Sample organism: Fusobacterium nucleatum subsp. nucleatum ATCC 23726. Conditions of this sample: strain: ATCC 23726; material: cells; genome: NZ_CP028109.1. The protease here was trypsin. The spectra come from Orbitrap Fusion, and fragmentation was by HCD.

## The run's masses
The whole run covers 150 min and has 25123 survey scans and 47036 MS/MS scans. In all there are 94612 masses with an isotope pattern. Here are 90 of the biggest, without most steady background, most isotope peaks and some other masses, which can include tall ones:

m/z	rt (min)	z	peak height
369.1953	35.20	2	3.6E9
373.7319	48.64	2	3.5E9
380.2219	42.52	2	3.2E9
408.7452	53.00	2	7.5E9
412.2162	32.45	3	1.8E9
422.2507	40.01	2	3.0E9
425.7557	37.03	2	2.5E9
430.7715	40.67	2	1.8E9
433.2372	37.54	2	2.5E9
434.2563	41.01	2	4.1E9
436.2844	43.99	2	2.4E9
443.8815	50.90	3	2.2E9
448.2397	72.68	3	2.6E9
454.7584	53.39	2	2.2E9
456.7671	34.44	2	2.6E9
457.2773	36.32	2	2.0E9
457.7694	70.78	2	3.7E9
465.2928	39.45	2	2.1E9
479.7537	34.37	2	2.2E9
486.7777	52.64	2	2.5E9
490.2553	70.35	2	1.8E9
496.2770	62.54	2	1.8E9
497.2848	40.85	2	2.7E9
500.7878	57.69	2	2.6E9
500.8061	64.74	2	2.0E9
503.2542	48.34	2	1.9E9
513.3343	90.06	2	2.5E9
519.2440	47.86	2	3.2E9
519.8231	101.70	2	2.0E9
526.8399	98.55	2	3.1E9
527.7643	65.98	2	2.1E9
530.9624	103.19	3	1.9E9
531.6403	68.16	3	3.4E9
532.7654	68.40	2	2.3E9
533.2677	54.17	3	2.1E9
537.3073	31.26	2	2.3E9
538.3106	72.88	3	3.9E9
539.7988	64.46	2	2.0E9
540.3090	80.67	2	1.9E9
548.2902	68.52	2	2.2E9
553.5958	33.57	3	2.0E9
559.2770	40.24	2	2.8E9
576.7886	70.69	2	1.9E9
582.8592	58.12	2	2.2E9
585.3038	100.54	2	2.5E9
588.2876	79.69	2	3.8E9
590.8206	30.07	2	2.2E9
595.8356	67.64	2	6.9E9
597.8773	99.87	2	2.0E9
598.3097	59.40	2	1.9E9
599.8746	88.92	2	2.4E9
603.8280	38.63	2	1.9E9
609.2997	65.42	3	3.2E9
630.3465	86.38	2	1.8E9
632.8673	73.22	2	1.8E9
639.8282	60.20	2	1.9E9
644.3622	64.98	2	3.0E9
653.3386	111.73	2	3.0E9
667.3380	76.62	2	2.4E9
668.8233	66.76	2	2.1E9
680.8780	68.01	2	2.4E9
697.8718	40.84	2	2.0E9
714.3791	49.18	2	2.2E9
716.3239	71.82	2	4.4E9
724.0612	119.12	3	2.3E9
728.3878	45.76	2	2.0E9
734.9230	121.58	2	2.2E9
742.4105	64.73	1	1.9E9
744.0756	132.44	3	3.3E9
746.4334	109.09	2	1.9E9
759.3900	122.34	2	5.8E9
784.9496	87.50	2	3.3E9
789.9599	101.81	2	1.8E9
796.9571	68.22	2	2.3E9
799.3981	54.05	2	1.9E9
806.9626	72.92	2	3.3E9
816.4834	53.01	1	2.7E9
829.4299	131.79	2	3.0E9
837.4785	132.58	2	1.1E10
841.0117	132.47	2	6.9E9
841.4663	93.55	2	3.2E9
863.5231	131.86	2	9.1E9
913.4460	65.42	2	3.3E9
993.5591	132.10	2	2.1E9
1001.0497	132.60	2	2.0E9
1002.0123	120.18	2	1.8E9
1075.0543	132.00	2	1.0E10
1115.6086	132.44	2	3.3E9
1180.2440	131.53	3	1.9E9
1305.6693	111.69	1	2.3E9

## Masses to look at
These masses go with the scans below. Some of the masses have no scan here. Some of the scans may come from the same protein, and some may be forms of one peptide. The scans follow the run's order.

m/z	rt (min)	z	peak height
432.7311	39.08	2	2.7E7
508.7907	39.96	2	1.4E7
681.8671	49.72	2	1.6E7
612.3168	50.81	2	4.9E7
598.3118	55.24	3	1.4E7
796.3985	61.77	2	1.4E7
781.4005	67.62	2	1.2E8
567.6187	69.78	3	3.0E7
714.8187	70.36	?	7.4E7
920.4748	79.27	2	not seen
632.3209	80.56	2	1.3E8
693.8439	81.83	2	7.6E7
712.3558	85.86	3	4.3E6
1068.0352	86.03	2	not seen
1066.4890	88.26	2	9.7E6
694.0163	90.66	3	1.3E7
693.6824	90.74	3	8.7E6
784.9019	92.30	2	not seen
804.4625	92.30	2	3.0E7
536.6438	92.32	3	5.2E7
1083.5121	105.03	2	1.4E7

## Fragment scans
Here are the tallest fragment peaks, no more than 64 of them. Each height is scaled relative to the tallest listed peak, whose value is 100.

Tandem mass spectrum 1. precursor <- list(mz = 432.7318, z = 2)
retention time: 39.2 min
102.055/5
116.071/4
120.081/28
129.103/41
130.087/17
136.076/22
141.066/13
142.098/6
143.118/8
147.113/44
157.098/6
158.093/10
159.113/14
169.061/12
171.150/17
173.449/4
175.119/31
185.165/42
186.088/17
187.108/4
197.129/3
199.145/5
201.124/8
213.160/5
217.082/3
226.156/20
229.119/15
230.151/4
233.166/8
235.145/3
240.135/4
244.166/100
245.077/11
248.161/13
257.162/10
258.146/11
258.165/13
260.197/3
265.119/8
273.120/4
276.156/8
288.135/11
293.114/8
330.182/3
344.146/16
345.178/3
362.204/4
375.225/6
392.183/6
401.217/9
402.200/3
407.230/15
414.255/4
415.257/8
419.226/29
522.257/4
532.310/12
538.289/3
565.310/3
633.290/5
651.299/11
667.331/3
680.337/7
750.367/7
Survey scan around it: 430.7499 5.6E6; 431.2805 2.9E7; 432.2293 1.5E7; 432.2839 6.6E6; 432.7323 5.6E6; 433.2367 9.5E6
Assigned peaks: 147.113 y1, 248.161 y2, 362.204 y3, 419.226 y4, 532.310 y5, 186.088 b2, 129.103 y1-H2O, 130.087 y1-NH3, 230.151 y2-H2O, 345.178 y3-NH3, 401.217 y4-H2O, 402.200 y4-NH3, 258.146 y5-NH3^2, 169.061 b2-NH3, 158.093 a2, 273.120 int(GNT), 120.081 imm F
Possible sequences:
1. ANFIGNTK - 99%

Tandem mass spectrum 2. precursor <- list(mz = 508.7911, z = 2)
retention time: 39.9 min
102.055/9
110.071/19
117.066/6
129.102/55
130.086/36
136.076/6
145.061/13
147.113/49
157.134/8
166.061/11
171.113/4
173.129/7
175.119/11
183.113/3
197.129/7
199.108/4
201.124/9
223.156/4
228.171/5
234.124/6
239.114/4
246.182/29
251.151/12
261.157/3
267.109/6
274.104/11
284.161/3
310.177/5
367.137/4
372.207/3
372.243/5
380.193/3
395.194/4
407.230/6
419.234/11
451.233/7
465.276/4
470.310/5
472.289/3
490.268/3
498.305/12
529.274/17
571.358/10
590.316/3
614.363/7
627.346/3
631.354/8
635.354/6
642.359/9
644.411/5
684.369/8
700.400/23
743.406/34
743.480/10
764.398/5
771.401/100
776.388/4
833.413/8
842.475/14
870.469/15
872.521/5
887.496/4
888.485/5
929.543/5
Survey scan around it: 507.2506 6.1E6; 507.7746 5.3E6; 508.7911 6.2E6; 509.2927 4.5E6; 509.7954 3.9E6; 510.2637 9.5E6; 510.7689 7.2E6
Assigned peaks: 147.113 y1, 246.182 y2, 644.411 y5, 743.480 y6, 372.243 y6^2, 872.521 y7, 929.543 y8, 465.276 y8^2, 145.061 b2, 274.104 b3, 529.274 b5, 642.359 b6, 771.401 b7, 870.469 b8, 129.102 y1-H2O, 130.086 y1-NH3, 228.171 y2-H2O, 117.066 a2, 614.363 a6, 743.406 a7, 842.475 a8, 498.305 int(EVRL), 102.055 imm E
Possible sequences:
1. SGEVRLEVK - 99%

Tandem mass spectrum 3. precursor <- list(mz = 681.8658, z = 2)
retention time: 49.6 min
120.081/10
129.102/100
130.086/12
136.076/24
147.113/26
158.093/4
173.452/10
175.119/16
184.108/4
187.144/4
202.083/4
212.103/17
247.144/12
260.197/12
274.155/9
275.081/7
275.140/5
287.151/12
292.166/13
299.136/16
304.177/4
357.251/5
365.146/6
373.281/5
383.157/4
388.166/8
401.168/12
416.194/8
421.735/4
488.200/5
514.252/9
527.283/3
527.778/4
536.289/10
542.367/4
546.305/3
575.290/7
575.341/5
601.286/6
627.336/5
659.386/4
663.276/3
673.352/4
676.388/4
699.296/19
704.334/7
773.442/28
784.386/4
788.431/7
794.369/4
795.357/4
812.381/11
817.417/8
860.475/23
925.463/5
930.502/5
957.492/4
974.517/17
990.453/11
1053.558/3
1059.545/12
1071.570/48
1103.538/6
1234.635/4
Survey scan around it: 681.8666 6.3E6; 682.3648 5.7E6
Assigned peaks: 147.113 y1, 260.197 y2, 373.281 y3, 575.341 y5, 676.388 y6, 773.442 y7, 860.475 y8, 974.517 y9, 1071.570 y10, 536.289 y10^2, 1234.635 y11, 292.166 b2, 990.453 b9, 1103.538 b10, 129.102 y1-H2O, 130.086 y1-NH3, 421.735 y8-H2O^2, 957.492 y9-NH3, 1053.558 y10-H2O, 527.283 y10-H2O^2, 527.778 y10-NH3^2, 274.155 b2-H2O, 275.140 b2-NH3, 673.352 parent-NH3^2, 184.108 int(PN-CO), 202.083 int(NS), 212.103 int(PN), 299.136 int(PNS), 401.168 int(PTSD), 514.252 int(PTSDI), 627.336 int(PTSDII), 136.076 imm Y
Possible sequences:
1. KYPNSPTSDIIK - 99%

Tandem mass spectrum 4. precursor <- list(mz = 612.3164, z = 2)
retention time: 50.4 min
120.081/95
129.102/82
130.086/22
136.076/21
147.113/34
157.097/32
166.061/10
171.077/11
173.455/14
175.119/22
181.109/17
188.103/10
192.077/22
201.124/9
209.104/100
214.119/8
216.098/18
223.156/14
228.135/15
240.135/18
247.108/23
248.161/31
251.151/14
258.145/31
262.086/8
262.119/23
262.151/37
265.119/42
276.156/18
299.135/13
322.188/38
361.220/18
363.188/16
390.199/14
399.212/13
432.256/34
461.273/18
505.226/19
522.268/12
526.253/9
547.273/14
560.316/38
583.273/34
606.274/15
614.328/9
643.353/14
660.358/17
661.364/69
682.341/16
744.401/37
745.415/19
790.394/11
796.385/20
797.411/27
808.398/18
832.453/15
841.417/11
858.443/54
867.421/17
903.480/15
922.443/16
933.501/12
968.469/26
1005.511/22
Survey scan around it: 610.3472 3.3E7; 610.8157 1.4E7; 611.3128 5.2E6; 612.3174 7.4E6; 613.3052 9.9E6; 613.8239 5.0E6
Assigned peaks: 147.113 y1, 248.161 y2, 363.188 y3, 526.253 y4, 583.273 y5, 682.341 y6, 796.385 y7, 867.421 y8, 968.469 y9, 157.097 b2, 130.086 y1-NH3, 129.102 a2, 240.135 int(GVT-H2O), 258.145 int(GVT), 136.076 imm Y
Possible sequences:
1. VGVTANVGYDTK - 99%

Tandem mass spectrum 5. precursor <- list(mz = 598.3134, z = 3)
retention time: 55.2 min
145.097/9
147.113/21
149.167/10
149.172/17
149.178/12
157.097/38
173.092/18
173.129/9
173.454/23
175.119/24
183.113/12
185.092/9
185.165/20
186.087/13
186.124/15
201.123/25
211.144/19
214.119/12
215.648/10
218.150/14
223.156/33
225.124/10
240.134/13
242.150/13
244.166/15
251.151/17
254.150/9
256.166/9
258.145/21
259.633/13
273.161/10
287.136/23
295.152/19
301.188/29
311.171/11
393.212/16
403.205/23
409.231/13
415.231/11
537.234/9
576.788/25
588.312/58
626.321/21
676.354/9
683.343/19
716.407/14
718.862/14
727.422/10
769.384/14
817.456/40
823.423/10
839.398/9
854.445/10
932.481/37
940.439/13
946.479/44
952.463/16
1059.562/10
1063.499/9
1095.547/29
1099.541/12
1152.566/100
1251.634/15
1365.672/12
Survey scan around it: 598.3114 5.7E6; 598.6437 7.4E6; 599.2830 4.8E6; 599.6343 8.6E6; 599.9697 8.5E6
Against scan 4, this peptide measures about 569.30 Da heavier. Shared peaks include that scan's b2. Moved by the same mass: that scan's y1 to 716.407 (y6 here), y2 to 817.456 (y7 here), y3 to 932.481 (y8 here), y4 to 1095.547 (y9 here), y5 to 1152.566 (y10 here).
Assigned peaks: 175.119 y1, 588.312 y5, 716.407 y6, 817.456 y7, 409.231 y7^2, 932.481 y8, 1095.547 y9, 1152.566 y10, 576.788 y10^2, 1251.634 y11, 626.321 y11^2, 1365.672 y12, 683.343 y12^2, 718.862 y13^2, 769.384 y14^2, 157.097 b2, 256.166 b3, 145.097 int(TA-CO), 173.092 int(TA), 173.129 int(VT-CO), 183.113 int(VT-H2O), 186.087 int(AN), 186.124 int(KG), 201.123 int(VT), 214.119 int(NV), 240.134 int(GVT-H2O), 258.145 int(GVT), 287.136 int(TAN)
Possible sequences:
1. VGVTANVGYDTKGENLR - 99%

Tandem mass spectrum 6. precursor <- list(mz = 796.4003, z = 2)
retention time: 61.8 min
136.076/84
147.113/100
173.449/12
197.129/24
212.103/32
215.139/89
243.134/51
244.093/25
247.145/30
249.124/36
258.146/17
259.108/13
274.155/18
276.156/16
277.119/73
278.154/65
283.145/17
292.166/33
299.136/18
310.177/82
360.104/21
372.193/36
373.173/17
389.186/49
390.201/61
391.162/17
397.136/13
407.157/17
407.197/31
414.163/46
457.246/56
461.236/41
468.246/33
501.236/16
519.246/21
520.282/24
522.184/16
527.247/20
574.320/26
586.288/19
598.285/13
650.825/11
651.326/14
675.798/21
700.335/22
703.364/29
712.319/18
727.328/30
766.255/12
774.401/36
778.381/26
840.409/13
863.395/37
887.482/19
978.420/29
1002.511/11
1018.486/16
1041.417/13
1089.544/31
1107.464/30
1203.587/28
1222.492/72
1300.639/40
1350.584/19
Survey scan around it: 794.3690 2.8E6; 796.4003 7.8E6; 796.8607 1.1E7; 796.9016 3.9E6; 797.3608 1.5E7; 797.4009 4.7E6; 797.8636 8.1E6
Assigned peaks: 147.113 y1, 276.156 y2, 390.201 y3, 461.236 y4, 574.320 y5, 703.364 y6, 774.401 y7, 887.482 y8, 1002.511 y9, 1089.544 y10, 1203.587 y11, 1300.639 y12, 650.825 y12^2, 292.166 b2, 1018.486 b9, 258.146 y2-H2O, 373.173 y3-NH3, 274.155 b2-H2O, 372.193 b3-NH3, 501.236 b9-NH3^2, 299.136 int(PNS), 414.163 int(PNSD), 527.247 int(PNSDL), 598.285 int(PNSDLA), 136.076 imm Y, 651.326 y12^2 M+1
Possible sequences:
1. KYPNSDLAEIANEK - 99%
Another precursor seems to contribute: ELKDEDYNEFYK (2+), giving 243.134 b2, 310.177 y2, 457.246 y3, 586.288 y4, 700.335 y5, 863.395 y6, 978.420 y7, 1107.464 y8, 1222.492 y9, 1350.584 y10

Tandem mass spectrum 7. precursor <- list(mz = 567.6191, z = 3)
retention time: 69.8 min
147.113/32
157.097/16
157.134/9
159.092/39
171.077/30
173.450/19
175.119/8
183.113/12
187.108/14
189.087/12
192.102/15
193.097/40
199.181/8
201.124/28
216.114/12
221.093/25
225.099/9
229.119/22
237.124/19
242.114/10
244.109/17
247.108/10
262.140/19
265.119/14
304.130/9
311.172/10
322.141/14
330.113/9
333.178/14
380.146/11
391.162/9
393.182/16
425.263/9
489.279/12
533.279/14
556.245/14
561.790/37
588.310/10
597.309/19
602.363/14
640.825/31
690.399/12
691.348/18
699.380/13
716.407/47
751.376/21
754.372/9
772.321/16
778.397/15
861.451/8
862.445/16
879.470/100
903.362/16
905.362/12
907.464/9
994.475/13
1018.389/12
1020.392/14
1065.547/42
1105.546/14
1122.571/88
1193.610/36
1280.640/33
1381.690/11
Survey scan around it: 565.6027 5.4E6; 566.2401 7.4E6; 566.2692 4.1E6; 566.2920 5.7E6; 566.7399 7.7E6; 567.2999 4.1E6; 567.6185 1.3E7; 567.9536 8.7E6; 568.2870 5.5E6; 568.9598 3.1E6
Assigned peaks: 147.113 y1, 333.178 y3, 489.279 y4, 602.363 y5, 716.407 y6, 879.470 y7, 1065.547 y8, 533.279 y8^2, 1122.571 y9, 561.790 y9^2, 1193.610 y10, 597.309 y10^2, 1280.640 y11, 640.825 y11^2, 1381.690 y12, 691.348 y12^2, 157.097 b2, 699.380 y6-NH3, 862.445 y7-NH3, 1105.546 y9-NH3, 171.077 int(TS-H2O), 189.087 int(TS), 193.097 int(GY-CO), 216.114 int(GW-CO), 221.093 int(GY), 237.124 int(YT-CO), 244.109 int(GW), 247.108 int(YT-H2O), 265.119 int(YT), 304.130 int(GYT-H2O), 322.141 int(GYT), 159.092 imm W
Possible sequences:
1. VGYTSAGWYNLRGEK - 99%
Another precursor seems to contribute: IDMSEYMDK (2+), giving 229.119 b2, 262.140 y2, 393.182 y3, 556.245 y4, 772.321 y6, 903.362 y7, 1018.389 y8

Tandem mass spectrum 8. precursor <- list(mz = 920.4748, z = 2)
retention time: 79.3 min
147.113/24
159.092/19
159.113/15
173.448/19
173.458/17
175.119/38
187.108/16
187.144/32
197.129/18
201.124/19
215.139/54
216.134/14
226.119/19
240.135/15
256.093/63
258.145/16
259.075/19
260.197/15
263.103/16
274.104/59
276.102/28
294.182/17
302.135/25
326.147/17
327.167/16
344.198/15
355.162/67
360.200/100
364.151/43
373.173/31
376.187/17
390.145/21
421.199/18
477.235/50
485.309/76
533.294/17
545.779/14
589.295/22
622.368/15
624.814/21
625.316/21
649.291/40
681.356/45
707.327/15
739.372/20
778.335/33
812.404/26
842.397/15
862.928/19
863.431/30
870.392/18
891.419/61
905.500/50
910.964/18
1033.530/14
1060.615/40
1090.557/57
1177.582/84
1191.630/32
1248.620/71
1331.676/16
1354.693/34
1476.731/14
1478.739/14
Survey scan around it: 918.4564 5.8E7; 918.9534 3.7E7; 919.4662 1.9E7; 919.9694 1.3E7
Assigned peaks: 147.113 y1, 294.182 y2, 216.134 b2
Possible sequences:
1. SKLEEVYDNQNIIFK - 45%
2. NGTVIYTGQPWHPQLK with an M+1 precursor - 15%

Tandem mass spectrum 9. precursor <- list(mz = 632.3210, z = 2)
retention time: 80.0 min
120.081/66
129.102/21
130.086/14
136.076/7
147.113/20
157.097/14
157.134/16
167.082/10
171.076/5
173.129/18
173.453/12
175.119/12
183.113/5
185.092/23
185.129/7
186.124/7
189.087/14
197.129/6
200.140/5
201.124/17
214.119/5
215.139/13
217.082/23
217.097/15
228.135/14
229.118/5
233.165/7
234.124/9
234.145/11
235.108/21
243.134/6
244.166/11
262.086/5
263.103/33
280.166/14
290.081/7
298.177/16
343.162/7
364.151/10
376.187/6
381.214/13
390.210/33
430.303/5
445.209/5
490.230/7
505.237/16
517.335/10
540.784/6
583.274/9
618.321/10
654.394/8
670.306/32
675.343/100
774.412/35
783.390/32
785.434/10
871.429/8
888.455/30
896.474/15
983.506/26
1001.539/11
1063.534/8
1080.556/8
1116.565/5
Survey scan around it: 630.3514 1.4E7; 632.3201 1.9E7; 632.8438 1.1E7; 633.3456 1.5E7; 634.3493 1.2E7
Assigned peaks: 175.119 y1, 390.210 y3, 505.237 y4, 618.321 y5, 675.343 y6, 774.412 y7, 888.455 y8, 1001.539 y9, 1116.565 y10, 263.103 b2, 376.187 b3, 490.230 b4, 871.429 y8-NH3, 235.108 a2, 129.102 int(VG-CO), 157.097 int(VG), 186.124 int(NV-CO), 200.140 int(LN-CO), 201.124 int(DL-CO), 214.119 int(NV), 228.135 int(LN), 229.118 int(DL), 343.162 int(DLN), 120.081 imm F
Possible sequences:
1. FDLNVGIDNTR - 50%
2. FDLNVGLDNTR - 50%
Another precursor seems to contribute: IAPSILSSDFSK (2+), giving 147.113 y1, 185.129 b2, 234.145 y2, 381.214 y3, 583.274 y5, 670.306 y6, 783.390 y7, 896.474 y8, 983.506 y9, 1080.556 y10

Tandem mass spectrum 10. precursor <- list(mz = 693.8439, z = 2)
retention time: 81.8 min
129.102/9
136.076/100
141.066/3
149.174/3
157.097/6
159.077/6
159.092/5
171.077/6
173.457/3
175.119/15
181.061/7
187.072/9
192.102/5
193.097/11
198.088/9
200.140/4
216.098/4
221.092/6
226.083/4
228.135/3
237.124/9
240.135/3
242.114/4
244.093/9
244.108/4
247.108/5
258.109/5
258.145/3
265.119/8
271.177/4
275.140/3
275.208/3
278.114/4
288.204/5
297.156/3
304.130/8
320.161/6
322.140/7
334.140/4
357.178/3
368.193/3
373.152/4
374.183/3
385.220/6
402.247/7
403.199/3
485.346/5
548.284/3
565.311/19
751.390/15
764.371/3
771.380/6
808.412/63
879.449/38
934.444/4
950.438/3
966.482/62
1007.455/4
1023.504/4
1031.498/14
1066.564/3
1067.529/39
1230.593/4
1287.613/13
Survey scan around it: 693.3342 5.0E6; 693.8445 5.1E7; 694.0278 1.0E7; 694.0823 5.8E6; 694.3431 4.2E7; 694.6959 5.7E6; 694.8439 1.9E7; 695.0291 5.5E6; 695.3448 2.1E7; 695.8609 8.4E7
Compared with scan 7, this peptide measures about 314.16 Da lighter. The peaks in common include that scan's b2. Shifted by that mass: that scan's y4 to 175.119 (y1 here), y5 to 288.204 (y2 here), y6 to 402.247 (y3 here), y7 to 565.311 (y4 here), y8 to 751.390 (y5 here).
Assigned peaks: 175.119 y1, 288.204 y2, 402.247 y3, 565.311 y4, 751.390 y5, 808.412 y6, 879.449 y7, 966.482 y8, 1067.529 y9, 1230.593 y10, 1287.613 y11, 157.097 b2, 320.161 b3, 271.177 y2-NH3, 385.220 y3-NH3, 548.284 y4-NH3, 403.199 b4-H2O, 129.102 a2, 141.066 int(SA-H2O), 159.077 int(SA), 193.097 int(GY-CO), 198.088 int(SAG-H2O), 200.140 int(NL-CO), 216.098 int(SAG), 221.092 int(GY), 228.135 int(NL), 237.124 int(YT-CO), 244.108 int(GW), 247.108 int(YT-H2O), 265.119 int(YT), 278.114 int(YN), 304.130 int(GYT-H2O), 322.140 int(GYT), 136.076 imm Y, 159.092 imm W
Possible sequences:
1. VGYTSAGWYNLR - 99%

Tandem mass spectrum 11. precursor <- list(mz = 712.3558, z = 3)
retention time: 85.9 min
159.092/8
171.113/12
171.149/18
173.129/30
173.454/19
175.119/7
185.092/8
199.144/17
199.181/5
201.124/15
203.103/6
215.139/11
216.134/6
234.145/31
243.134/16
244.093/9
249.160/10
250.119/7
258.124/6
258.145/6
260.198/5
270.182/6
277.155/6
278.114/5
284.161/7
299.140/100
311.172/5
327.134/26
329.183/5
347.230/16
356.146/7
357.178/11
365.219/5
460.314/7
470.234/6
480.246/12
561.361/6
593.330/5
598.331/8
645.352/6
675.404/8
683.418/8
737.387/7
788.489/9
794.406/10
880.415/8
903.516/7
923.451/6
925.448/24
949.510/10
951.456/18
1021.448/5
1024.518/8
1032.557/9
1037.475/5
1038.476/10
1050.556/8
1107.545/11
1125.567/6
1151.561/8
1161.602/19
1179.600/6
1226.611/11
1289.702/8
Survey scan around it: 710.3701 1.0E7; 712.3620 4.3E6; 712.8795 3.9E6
Assigned peaks: 234.145 y2, 347.230 y3, 460.314 y4, 561.361 y5, 675.404 y6, 788.489 y7, 903.516 y8, 1032.557 y9, 1161.602 y10, 1289.702 y11, 645.352 y11^2, 327.134 b2, 951.456 b15^2, 216.134 y2-H2O, 299.140 a2, 311.172 int(INT-H2O), 329.183 int(INT), 357.178 int(LEN)
Possible sequences:
1. YYLENYKEEDINTLISK - 99%

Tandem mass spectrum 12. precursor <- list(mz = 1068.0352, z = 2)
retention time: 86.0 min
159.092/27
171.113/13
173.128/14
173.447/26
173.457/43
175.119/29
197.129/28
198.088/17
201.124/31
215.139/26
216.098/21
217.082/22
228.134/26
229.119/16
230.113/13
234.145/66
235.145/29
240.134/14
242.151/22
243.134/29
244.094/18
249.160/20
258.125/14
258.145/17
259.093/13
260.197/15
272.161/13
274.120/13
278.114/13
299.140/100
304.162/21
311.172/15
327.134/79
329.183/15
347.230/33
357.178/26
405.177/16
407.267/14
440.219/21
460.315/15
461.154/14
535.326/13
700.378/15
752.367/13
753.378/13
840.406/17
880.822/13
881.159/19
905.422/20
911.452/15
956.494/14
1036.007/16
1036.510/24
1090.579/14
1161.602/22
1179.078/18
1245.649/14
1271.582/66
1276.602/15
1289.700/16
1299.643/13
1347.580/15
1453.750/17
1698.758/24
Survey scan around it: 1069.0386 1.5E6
The same neutral mass as scan 11, at another charge and at about the same time. Shared peaks include scan 11's b2, y2, y3, y4, y10 and y11.
Assigned peaks: 234.145 y2, 347.230 y3, 460.315 y4, 1161.602 y10, 1289.700 y11, 327.134 b2, 440.219 b3, 1347.580 b10, 299.140 a2, 311.172 int(INT-H2O), 329.183 int(INT), 357.178 int(LEN)
Possible sequences:
1. YYLENYKEEDINTLISK - 99%

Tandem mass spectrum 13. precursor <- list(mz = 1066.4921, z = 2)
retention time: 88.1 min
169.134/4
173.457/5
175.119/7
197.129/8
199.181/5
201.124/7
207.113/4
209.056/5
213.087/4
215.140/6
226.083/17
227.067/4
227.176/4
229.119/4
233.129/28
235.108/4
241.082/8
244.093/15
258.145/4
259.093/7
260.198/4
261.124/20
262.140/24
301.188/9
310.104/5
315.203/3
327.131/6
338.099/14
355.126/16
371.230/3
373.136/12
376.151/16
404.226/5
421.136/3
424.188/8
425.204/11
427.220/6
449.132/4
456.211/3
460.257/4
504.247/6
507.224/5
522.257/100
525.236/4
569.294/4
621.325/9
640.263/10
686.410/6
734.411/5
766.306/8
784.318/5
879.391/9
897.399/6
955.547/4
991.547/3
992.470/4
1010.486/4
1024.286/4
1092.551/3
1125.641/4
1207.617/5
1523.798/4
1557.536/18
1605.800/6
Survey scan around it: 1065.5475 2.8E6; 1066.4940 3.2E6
Assigned peaks: 262.140 y2, 425.204 y3, 522.257 y4, 621.325 y5, 734.411 y6, 991.547 y9, 1207.617 y11, 244.093 b2, 373.136 b3, 504.247 y4-H2O, 226.083 b2-H2O, 227.067 b2-NH3, 355.126 b3-H2O, 169.134 int(VP-CO), 197.129 int(VP), 199.181 int(IL-CO), 201.124 int(SI), 227.176 int(IL), 233.129 int(PY-CO), 241.082 int(EE-H2O), 258.145 int(GSI), 259.093 int(EE), 261.124 int(PY), 371.230 int(GSIL), 376.151 int(PYD), 424.188 int(PYY), 525.236 int(PYYT), 640.263 int(PYYTD)
Possible sequences:
1. ENEEPYYTDGSILVPYDK - 99%

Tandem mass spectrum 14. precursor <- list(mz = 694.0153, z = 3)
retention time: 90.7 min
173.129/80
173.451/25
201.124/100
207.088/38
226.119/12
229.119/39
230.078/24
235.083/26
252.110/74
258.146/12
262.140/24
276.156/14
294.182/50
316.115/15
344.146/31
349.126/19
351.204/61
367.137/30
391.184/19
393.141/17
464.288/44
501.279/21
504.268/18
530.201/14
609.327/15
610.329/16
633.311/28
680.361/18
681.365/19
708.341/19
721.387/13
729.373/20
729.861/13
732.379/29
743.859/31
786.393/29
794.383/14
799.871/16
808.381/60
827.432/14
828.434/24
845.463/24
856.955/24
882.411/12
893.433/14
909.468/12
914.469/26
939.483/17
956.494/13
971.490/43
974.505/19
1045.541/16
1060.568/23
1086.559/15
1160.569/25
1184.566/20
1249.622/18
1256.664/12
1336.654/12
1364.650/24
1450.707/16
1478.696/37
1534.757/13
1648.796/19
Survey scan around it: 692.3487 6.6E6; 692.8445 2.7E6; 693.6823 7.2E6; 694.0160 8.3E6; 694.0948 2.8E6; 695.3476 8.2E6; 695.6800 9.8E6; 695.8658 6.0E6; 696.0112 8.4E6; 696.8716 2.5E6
Assigned peaks: 294.182 y2, 351.204 y3, 464.288 y4, 721.387 y7, 1060.568 y10, 856.955 y15^2, 914.469 y16^2, 971.490 y17^2, 252.110 b2, 367.137 b3, 530.201 b4, 708.341 b12^2, 743.859 b13^2, 808.381 b14^2, 893.433 b16^2, 235.083 b2-NH3, 349.126 b3-H2O, 799.871 b14-NH3^2, 393.141 int(NDY)
Possible sequences:
1. HNDYFSVRPEIGAELGFK with an M+1 precursor - 99%

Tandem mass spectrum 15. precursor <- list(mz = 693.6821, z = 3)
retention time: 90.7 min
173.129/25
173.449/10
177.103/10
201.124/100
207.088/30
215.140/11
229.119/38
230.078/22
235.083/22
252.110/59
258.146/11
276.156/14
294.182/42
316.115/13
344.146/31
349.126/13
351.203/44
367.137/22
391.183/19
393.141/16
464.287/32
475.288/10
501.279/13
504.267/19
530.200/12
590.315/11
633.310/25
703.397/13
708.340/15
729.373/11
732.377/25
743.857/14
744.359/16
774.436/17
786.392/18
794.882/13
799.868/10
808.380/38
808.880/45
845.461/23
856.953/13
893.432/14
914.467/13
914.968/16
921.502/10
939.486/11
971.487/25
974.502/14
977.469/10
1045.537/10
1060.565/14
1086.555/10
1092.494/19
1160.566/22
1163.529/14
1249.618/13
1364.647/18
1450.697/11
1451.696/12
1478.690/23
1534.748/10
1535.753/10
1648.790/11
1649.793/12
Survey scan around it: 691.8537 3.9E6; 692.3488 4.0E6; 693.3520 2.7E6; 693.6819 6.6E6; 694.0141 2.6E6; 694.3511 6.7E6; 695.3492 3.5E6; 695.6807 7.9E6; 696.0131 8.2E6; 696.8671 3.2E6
Assigned peaks: 294.182 y2, 351.203 y3, 464.287 y4, 1060.565 y10, 856.953 y15^2, 914.467 y16^2, 971.487 y17^2, 252.110 b2, 367.137 b3, 530.200 b4, 708.340 b12^2, 743.857 b13^2, 808.380 b14^2, 893.432 b16^2, 235.083 b2-NH3, 349.126 b3-H2O, 799.868 b14-NH3^2, 393.141 int(NDY), 744.359 b13^2 M+1, 808.880 b14^2 M+1, 914.968 y16^2 M+1
Possible sequences:
1. HNDYFSVRPEIGAELGFK - 99%

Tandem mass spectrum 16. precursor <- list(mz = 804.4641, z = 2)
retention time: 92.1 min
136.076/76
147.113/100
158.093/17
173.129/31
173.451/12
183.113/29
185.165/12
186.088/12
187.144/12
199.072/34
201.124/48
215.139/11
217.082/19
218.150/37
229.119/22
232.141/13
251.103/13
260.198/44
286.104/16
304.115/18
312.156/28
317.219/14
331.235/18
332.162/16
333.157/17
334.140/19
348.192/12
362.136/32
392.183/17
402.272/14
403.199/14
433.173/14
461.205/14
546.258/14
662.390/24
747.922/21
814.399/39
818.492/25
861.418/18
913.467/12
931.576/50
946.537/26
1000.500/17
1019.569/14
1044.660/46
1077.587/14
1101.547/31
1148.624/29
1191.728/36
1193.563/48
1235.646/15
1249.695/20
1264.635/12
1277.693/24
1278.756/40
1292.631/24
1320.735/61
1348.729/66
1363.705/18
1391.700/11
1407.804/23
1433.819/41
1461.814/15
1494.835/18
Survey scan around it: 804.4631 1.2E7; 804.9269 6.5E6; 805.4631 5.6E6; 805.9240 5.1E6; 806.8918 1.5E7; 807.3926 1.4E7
Assigned peaks: 147.113 y1, 260.198 y2, 331.235 y3, 402.272 y4, 662.390 y6, 818.492 y7, 931.576 y8, 1044.660 y9, 1191.728 y10, 1278.756 y11, 1407.804 y12, 1494.835 y13, 747.922 y13^2, 201.124 b2, 946.537 b8, 1277.693 b11, 1348.729 b12, 1461.814 b13, 183.113 b2-H2O, 312.156 b3-H2O, 546.258 b5-H2O, 173.129 a2, 1249.695 a11, 1320.735 a12, 1433.819 a13, 199.072 int(SE-H2O), 217.082 int(SE), 286.104 int(SES-H2O), 304.115 int(SES), 332.162 int(PYA), 348.192 int(SFI), 403.199 int(PYAA), 136.076 imm Y
Possible sequences:
1. LSESFILRPYAALK - 99%
Another precursor seems to contribute: IDYITSVGWAGGPGGR (2+), giving 229.119 b2, 232.141 y2, 392.183 b3, 814.399 y9, 913.467 y10, 1000.500 y11, 1101.547 y12

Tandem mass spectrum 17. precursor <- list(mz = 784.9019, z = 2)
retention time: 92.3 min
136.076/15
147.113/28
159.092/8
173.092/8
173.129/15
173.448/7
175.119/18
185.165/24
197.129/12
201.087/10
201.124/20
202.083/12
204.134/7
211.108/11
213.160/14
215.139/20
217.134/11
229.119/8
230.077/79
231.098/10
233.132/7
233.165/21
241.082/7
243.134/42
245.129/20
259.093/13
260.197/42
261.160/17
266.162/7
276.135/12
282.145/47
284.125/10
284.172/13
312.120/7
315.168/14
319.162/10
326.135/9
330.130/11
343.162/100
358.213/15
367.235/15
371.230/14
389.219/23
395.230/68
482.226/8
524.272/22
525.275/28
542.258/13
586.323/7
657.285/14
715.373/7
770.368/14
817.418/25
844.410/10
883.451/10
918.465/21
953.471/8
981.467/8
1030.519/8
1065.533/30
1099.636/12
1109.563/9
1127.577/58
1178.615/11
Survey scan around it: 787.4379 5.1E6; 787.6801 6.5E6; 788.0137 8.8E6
Assigned peaks: 147.113 y1, 284.172 y2, 542.258 y4, 657.285 y5, 770.368 y6, 883.451 y7, 1030.519 y8, 1127.577 y9, 230.077 b2, 343.162 b3, 266.162 y2-H2O, 1109.563 y9-H2O, 326.135 b3-NH3, 202.083 a2, 315.168 a3, 358.213 int(PFI), 586.323 int(PFIID)
Possible sequences:
1. NDIVPFIIDEEHK - 99%

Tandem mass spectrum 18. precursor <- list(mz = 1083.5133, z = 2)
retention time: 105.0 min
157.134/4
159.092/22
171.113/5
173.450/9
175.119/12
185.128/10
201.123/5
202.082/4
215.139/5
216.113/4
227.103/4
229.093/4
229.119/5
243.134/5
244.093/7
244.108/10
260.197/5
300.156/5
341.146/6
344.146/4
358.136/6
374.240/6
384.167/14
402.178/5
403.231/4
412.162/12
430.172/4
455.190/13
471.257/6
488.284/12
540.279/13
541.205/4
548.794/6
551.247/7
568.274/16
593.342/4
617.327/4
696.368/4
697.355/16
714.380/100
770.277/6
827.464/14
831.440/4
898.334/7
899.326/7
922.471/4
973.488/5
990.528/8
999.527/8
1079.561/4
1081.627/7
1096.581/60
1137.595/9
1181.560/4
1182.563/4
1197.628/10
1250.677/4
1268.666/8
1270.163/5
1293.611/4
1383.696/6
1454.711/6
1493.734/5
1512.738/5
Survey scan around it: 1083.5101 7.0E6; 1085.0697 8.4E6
Assigned peaks: 260.197 y2, 374.240 y3, 488.284 y4, 617.327 y5, 714.380 y6, 827.464 y7, 990.528 y8, 1137.595 y9, 1250.677 y10, 244.093 b3, 430.172 b4, 471.257 y4-NH3, 696.368 y6-H2O, 697.355 y6-NH3, 412.162 b4-H2O, 541.205 b5-H2O, 770.277 b7-NH3, 898.334 b8-H2O, 899.326 b8-NH3, 402.178 a4, 215.139 int(EL-CO), 216.113 int(GW-CO), 227.103 int(PE), 229.093 int(NN), 243.134 int(EL), 244.108 int(GW), 341.146 int(PEN), 358.136 int(ENN), 455.190 int(PENN), 568.274 int(PENNL), 159.092 imm W
Possible sequences:
1. EGGWENNELFYIPENNLK - 99%

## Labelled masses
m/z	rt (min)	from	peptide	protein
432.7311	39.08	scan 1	ANFIGNTK	Fic family protein (D5RBL3)
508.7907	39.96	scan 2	SGEVRLEVK	Autotransporter beta-domain protein (D5RD74)
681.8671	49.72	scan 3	KYPNSPTSDIIK	Tetratricopeptide repeat protein (D5RDN7)
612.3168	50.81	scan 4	VGVTANVGYDTK	Autotransporter beta-domain protein (D5RD74)
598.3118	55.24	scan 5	VGVTANVGYDTKGENLR	Autotransporter beta-domain protein (D5RD74)
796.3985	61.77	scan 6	KYPNSDLAEIANEK	Tetratricopeptide repeat protein (D5RDN7)
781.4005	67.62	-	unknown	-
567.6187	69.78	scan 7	VGYTSAGWYNLRGEK	Autotransporter beta-domain protein (D5RD74)
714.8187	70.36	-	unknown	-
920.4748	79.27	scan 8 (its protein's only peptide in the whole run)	SKLEEVYDNQNIIFK (only a guess)	MORN repeat protein (D5RAH8), if the peptide is right (rests on one peptide)
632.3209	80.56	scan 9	FDLNVGIDNTR (I or L uncertain)	Autotransporter beta-domain protein (D5RD74)
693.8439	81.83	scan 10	VGYTSAGWYNLR	Autotransporter beta-domain protein (D5RD74)
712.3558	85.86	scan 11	YYLENYKEEDINTLISK	Tetratricopeptide repeat protein (D5RDN7)
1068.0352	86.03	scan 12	YYLENYKEEDINTLISK	Tetratricopeptide repeat protein (D5RDN7)
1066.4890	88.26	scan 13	ENEEPYYTDGSILVPYDK	Tetratricopeptide repeat protein (D5RDN7)
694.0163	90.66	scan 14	HNDYFSVRPEIGAELGFK with an M+1 precursor	Autotransporter beta-domain protein (D5RD74)
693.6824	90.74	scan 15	HNDYFSVRPEIGAELGFK	Autotransporter beta-domain protein (D5RD74)
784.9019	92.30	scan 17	NDIVPFIIDEEHK	Fic family protein (D5RBL3)
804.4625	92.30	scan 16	LSESFILRPYAALK	Autotransporter beta-domain protein (D5RD74)
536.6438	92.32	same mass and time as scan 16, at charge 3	LSESFILRPYAALK	Autotransporter beta-domain protein (D5RD74)
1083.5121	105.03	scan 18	EGGWENNELFYIPENNLK	Tetratricopeptide repeat protein (D5RDN7)

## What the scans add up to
- Scans 1 and 17: 2 peptides of Fic family protein (HMPREF0397_0598, D5RBL3). These scans cover residues 120-127 and 188-200 of its 239 residues.
- Scans 2, 4, 5, 7, 9, 10, 14, 15 and 16: 8 peptides of Autotransporter beta-domain protein (HMPREF0397_1159, D5RD74). These scans cover residues 2193-2206, 2219-2245, 2277-2291 and 2300-2327 of its 2336 residues.
- Scans 3, 6, 11, 12, 13 and 18: 5 peptides of Tetratricopeptide repeat protein (HMPREF0397_1322, D5RDN7). These scans cover residues 161-178, 192-205, 224-241 and 502-530 of its 539 residues.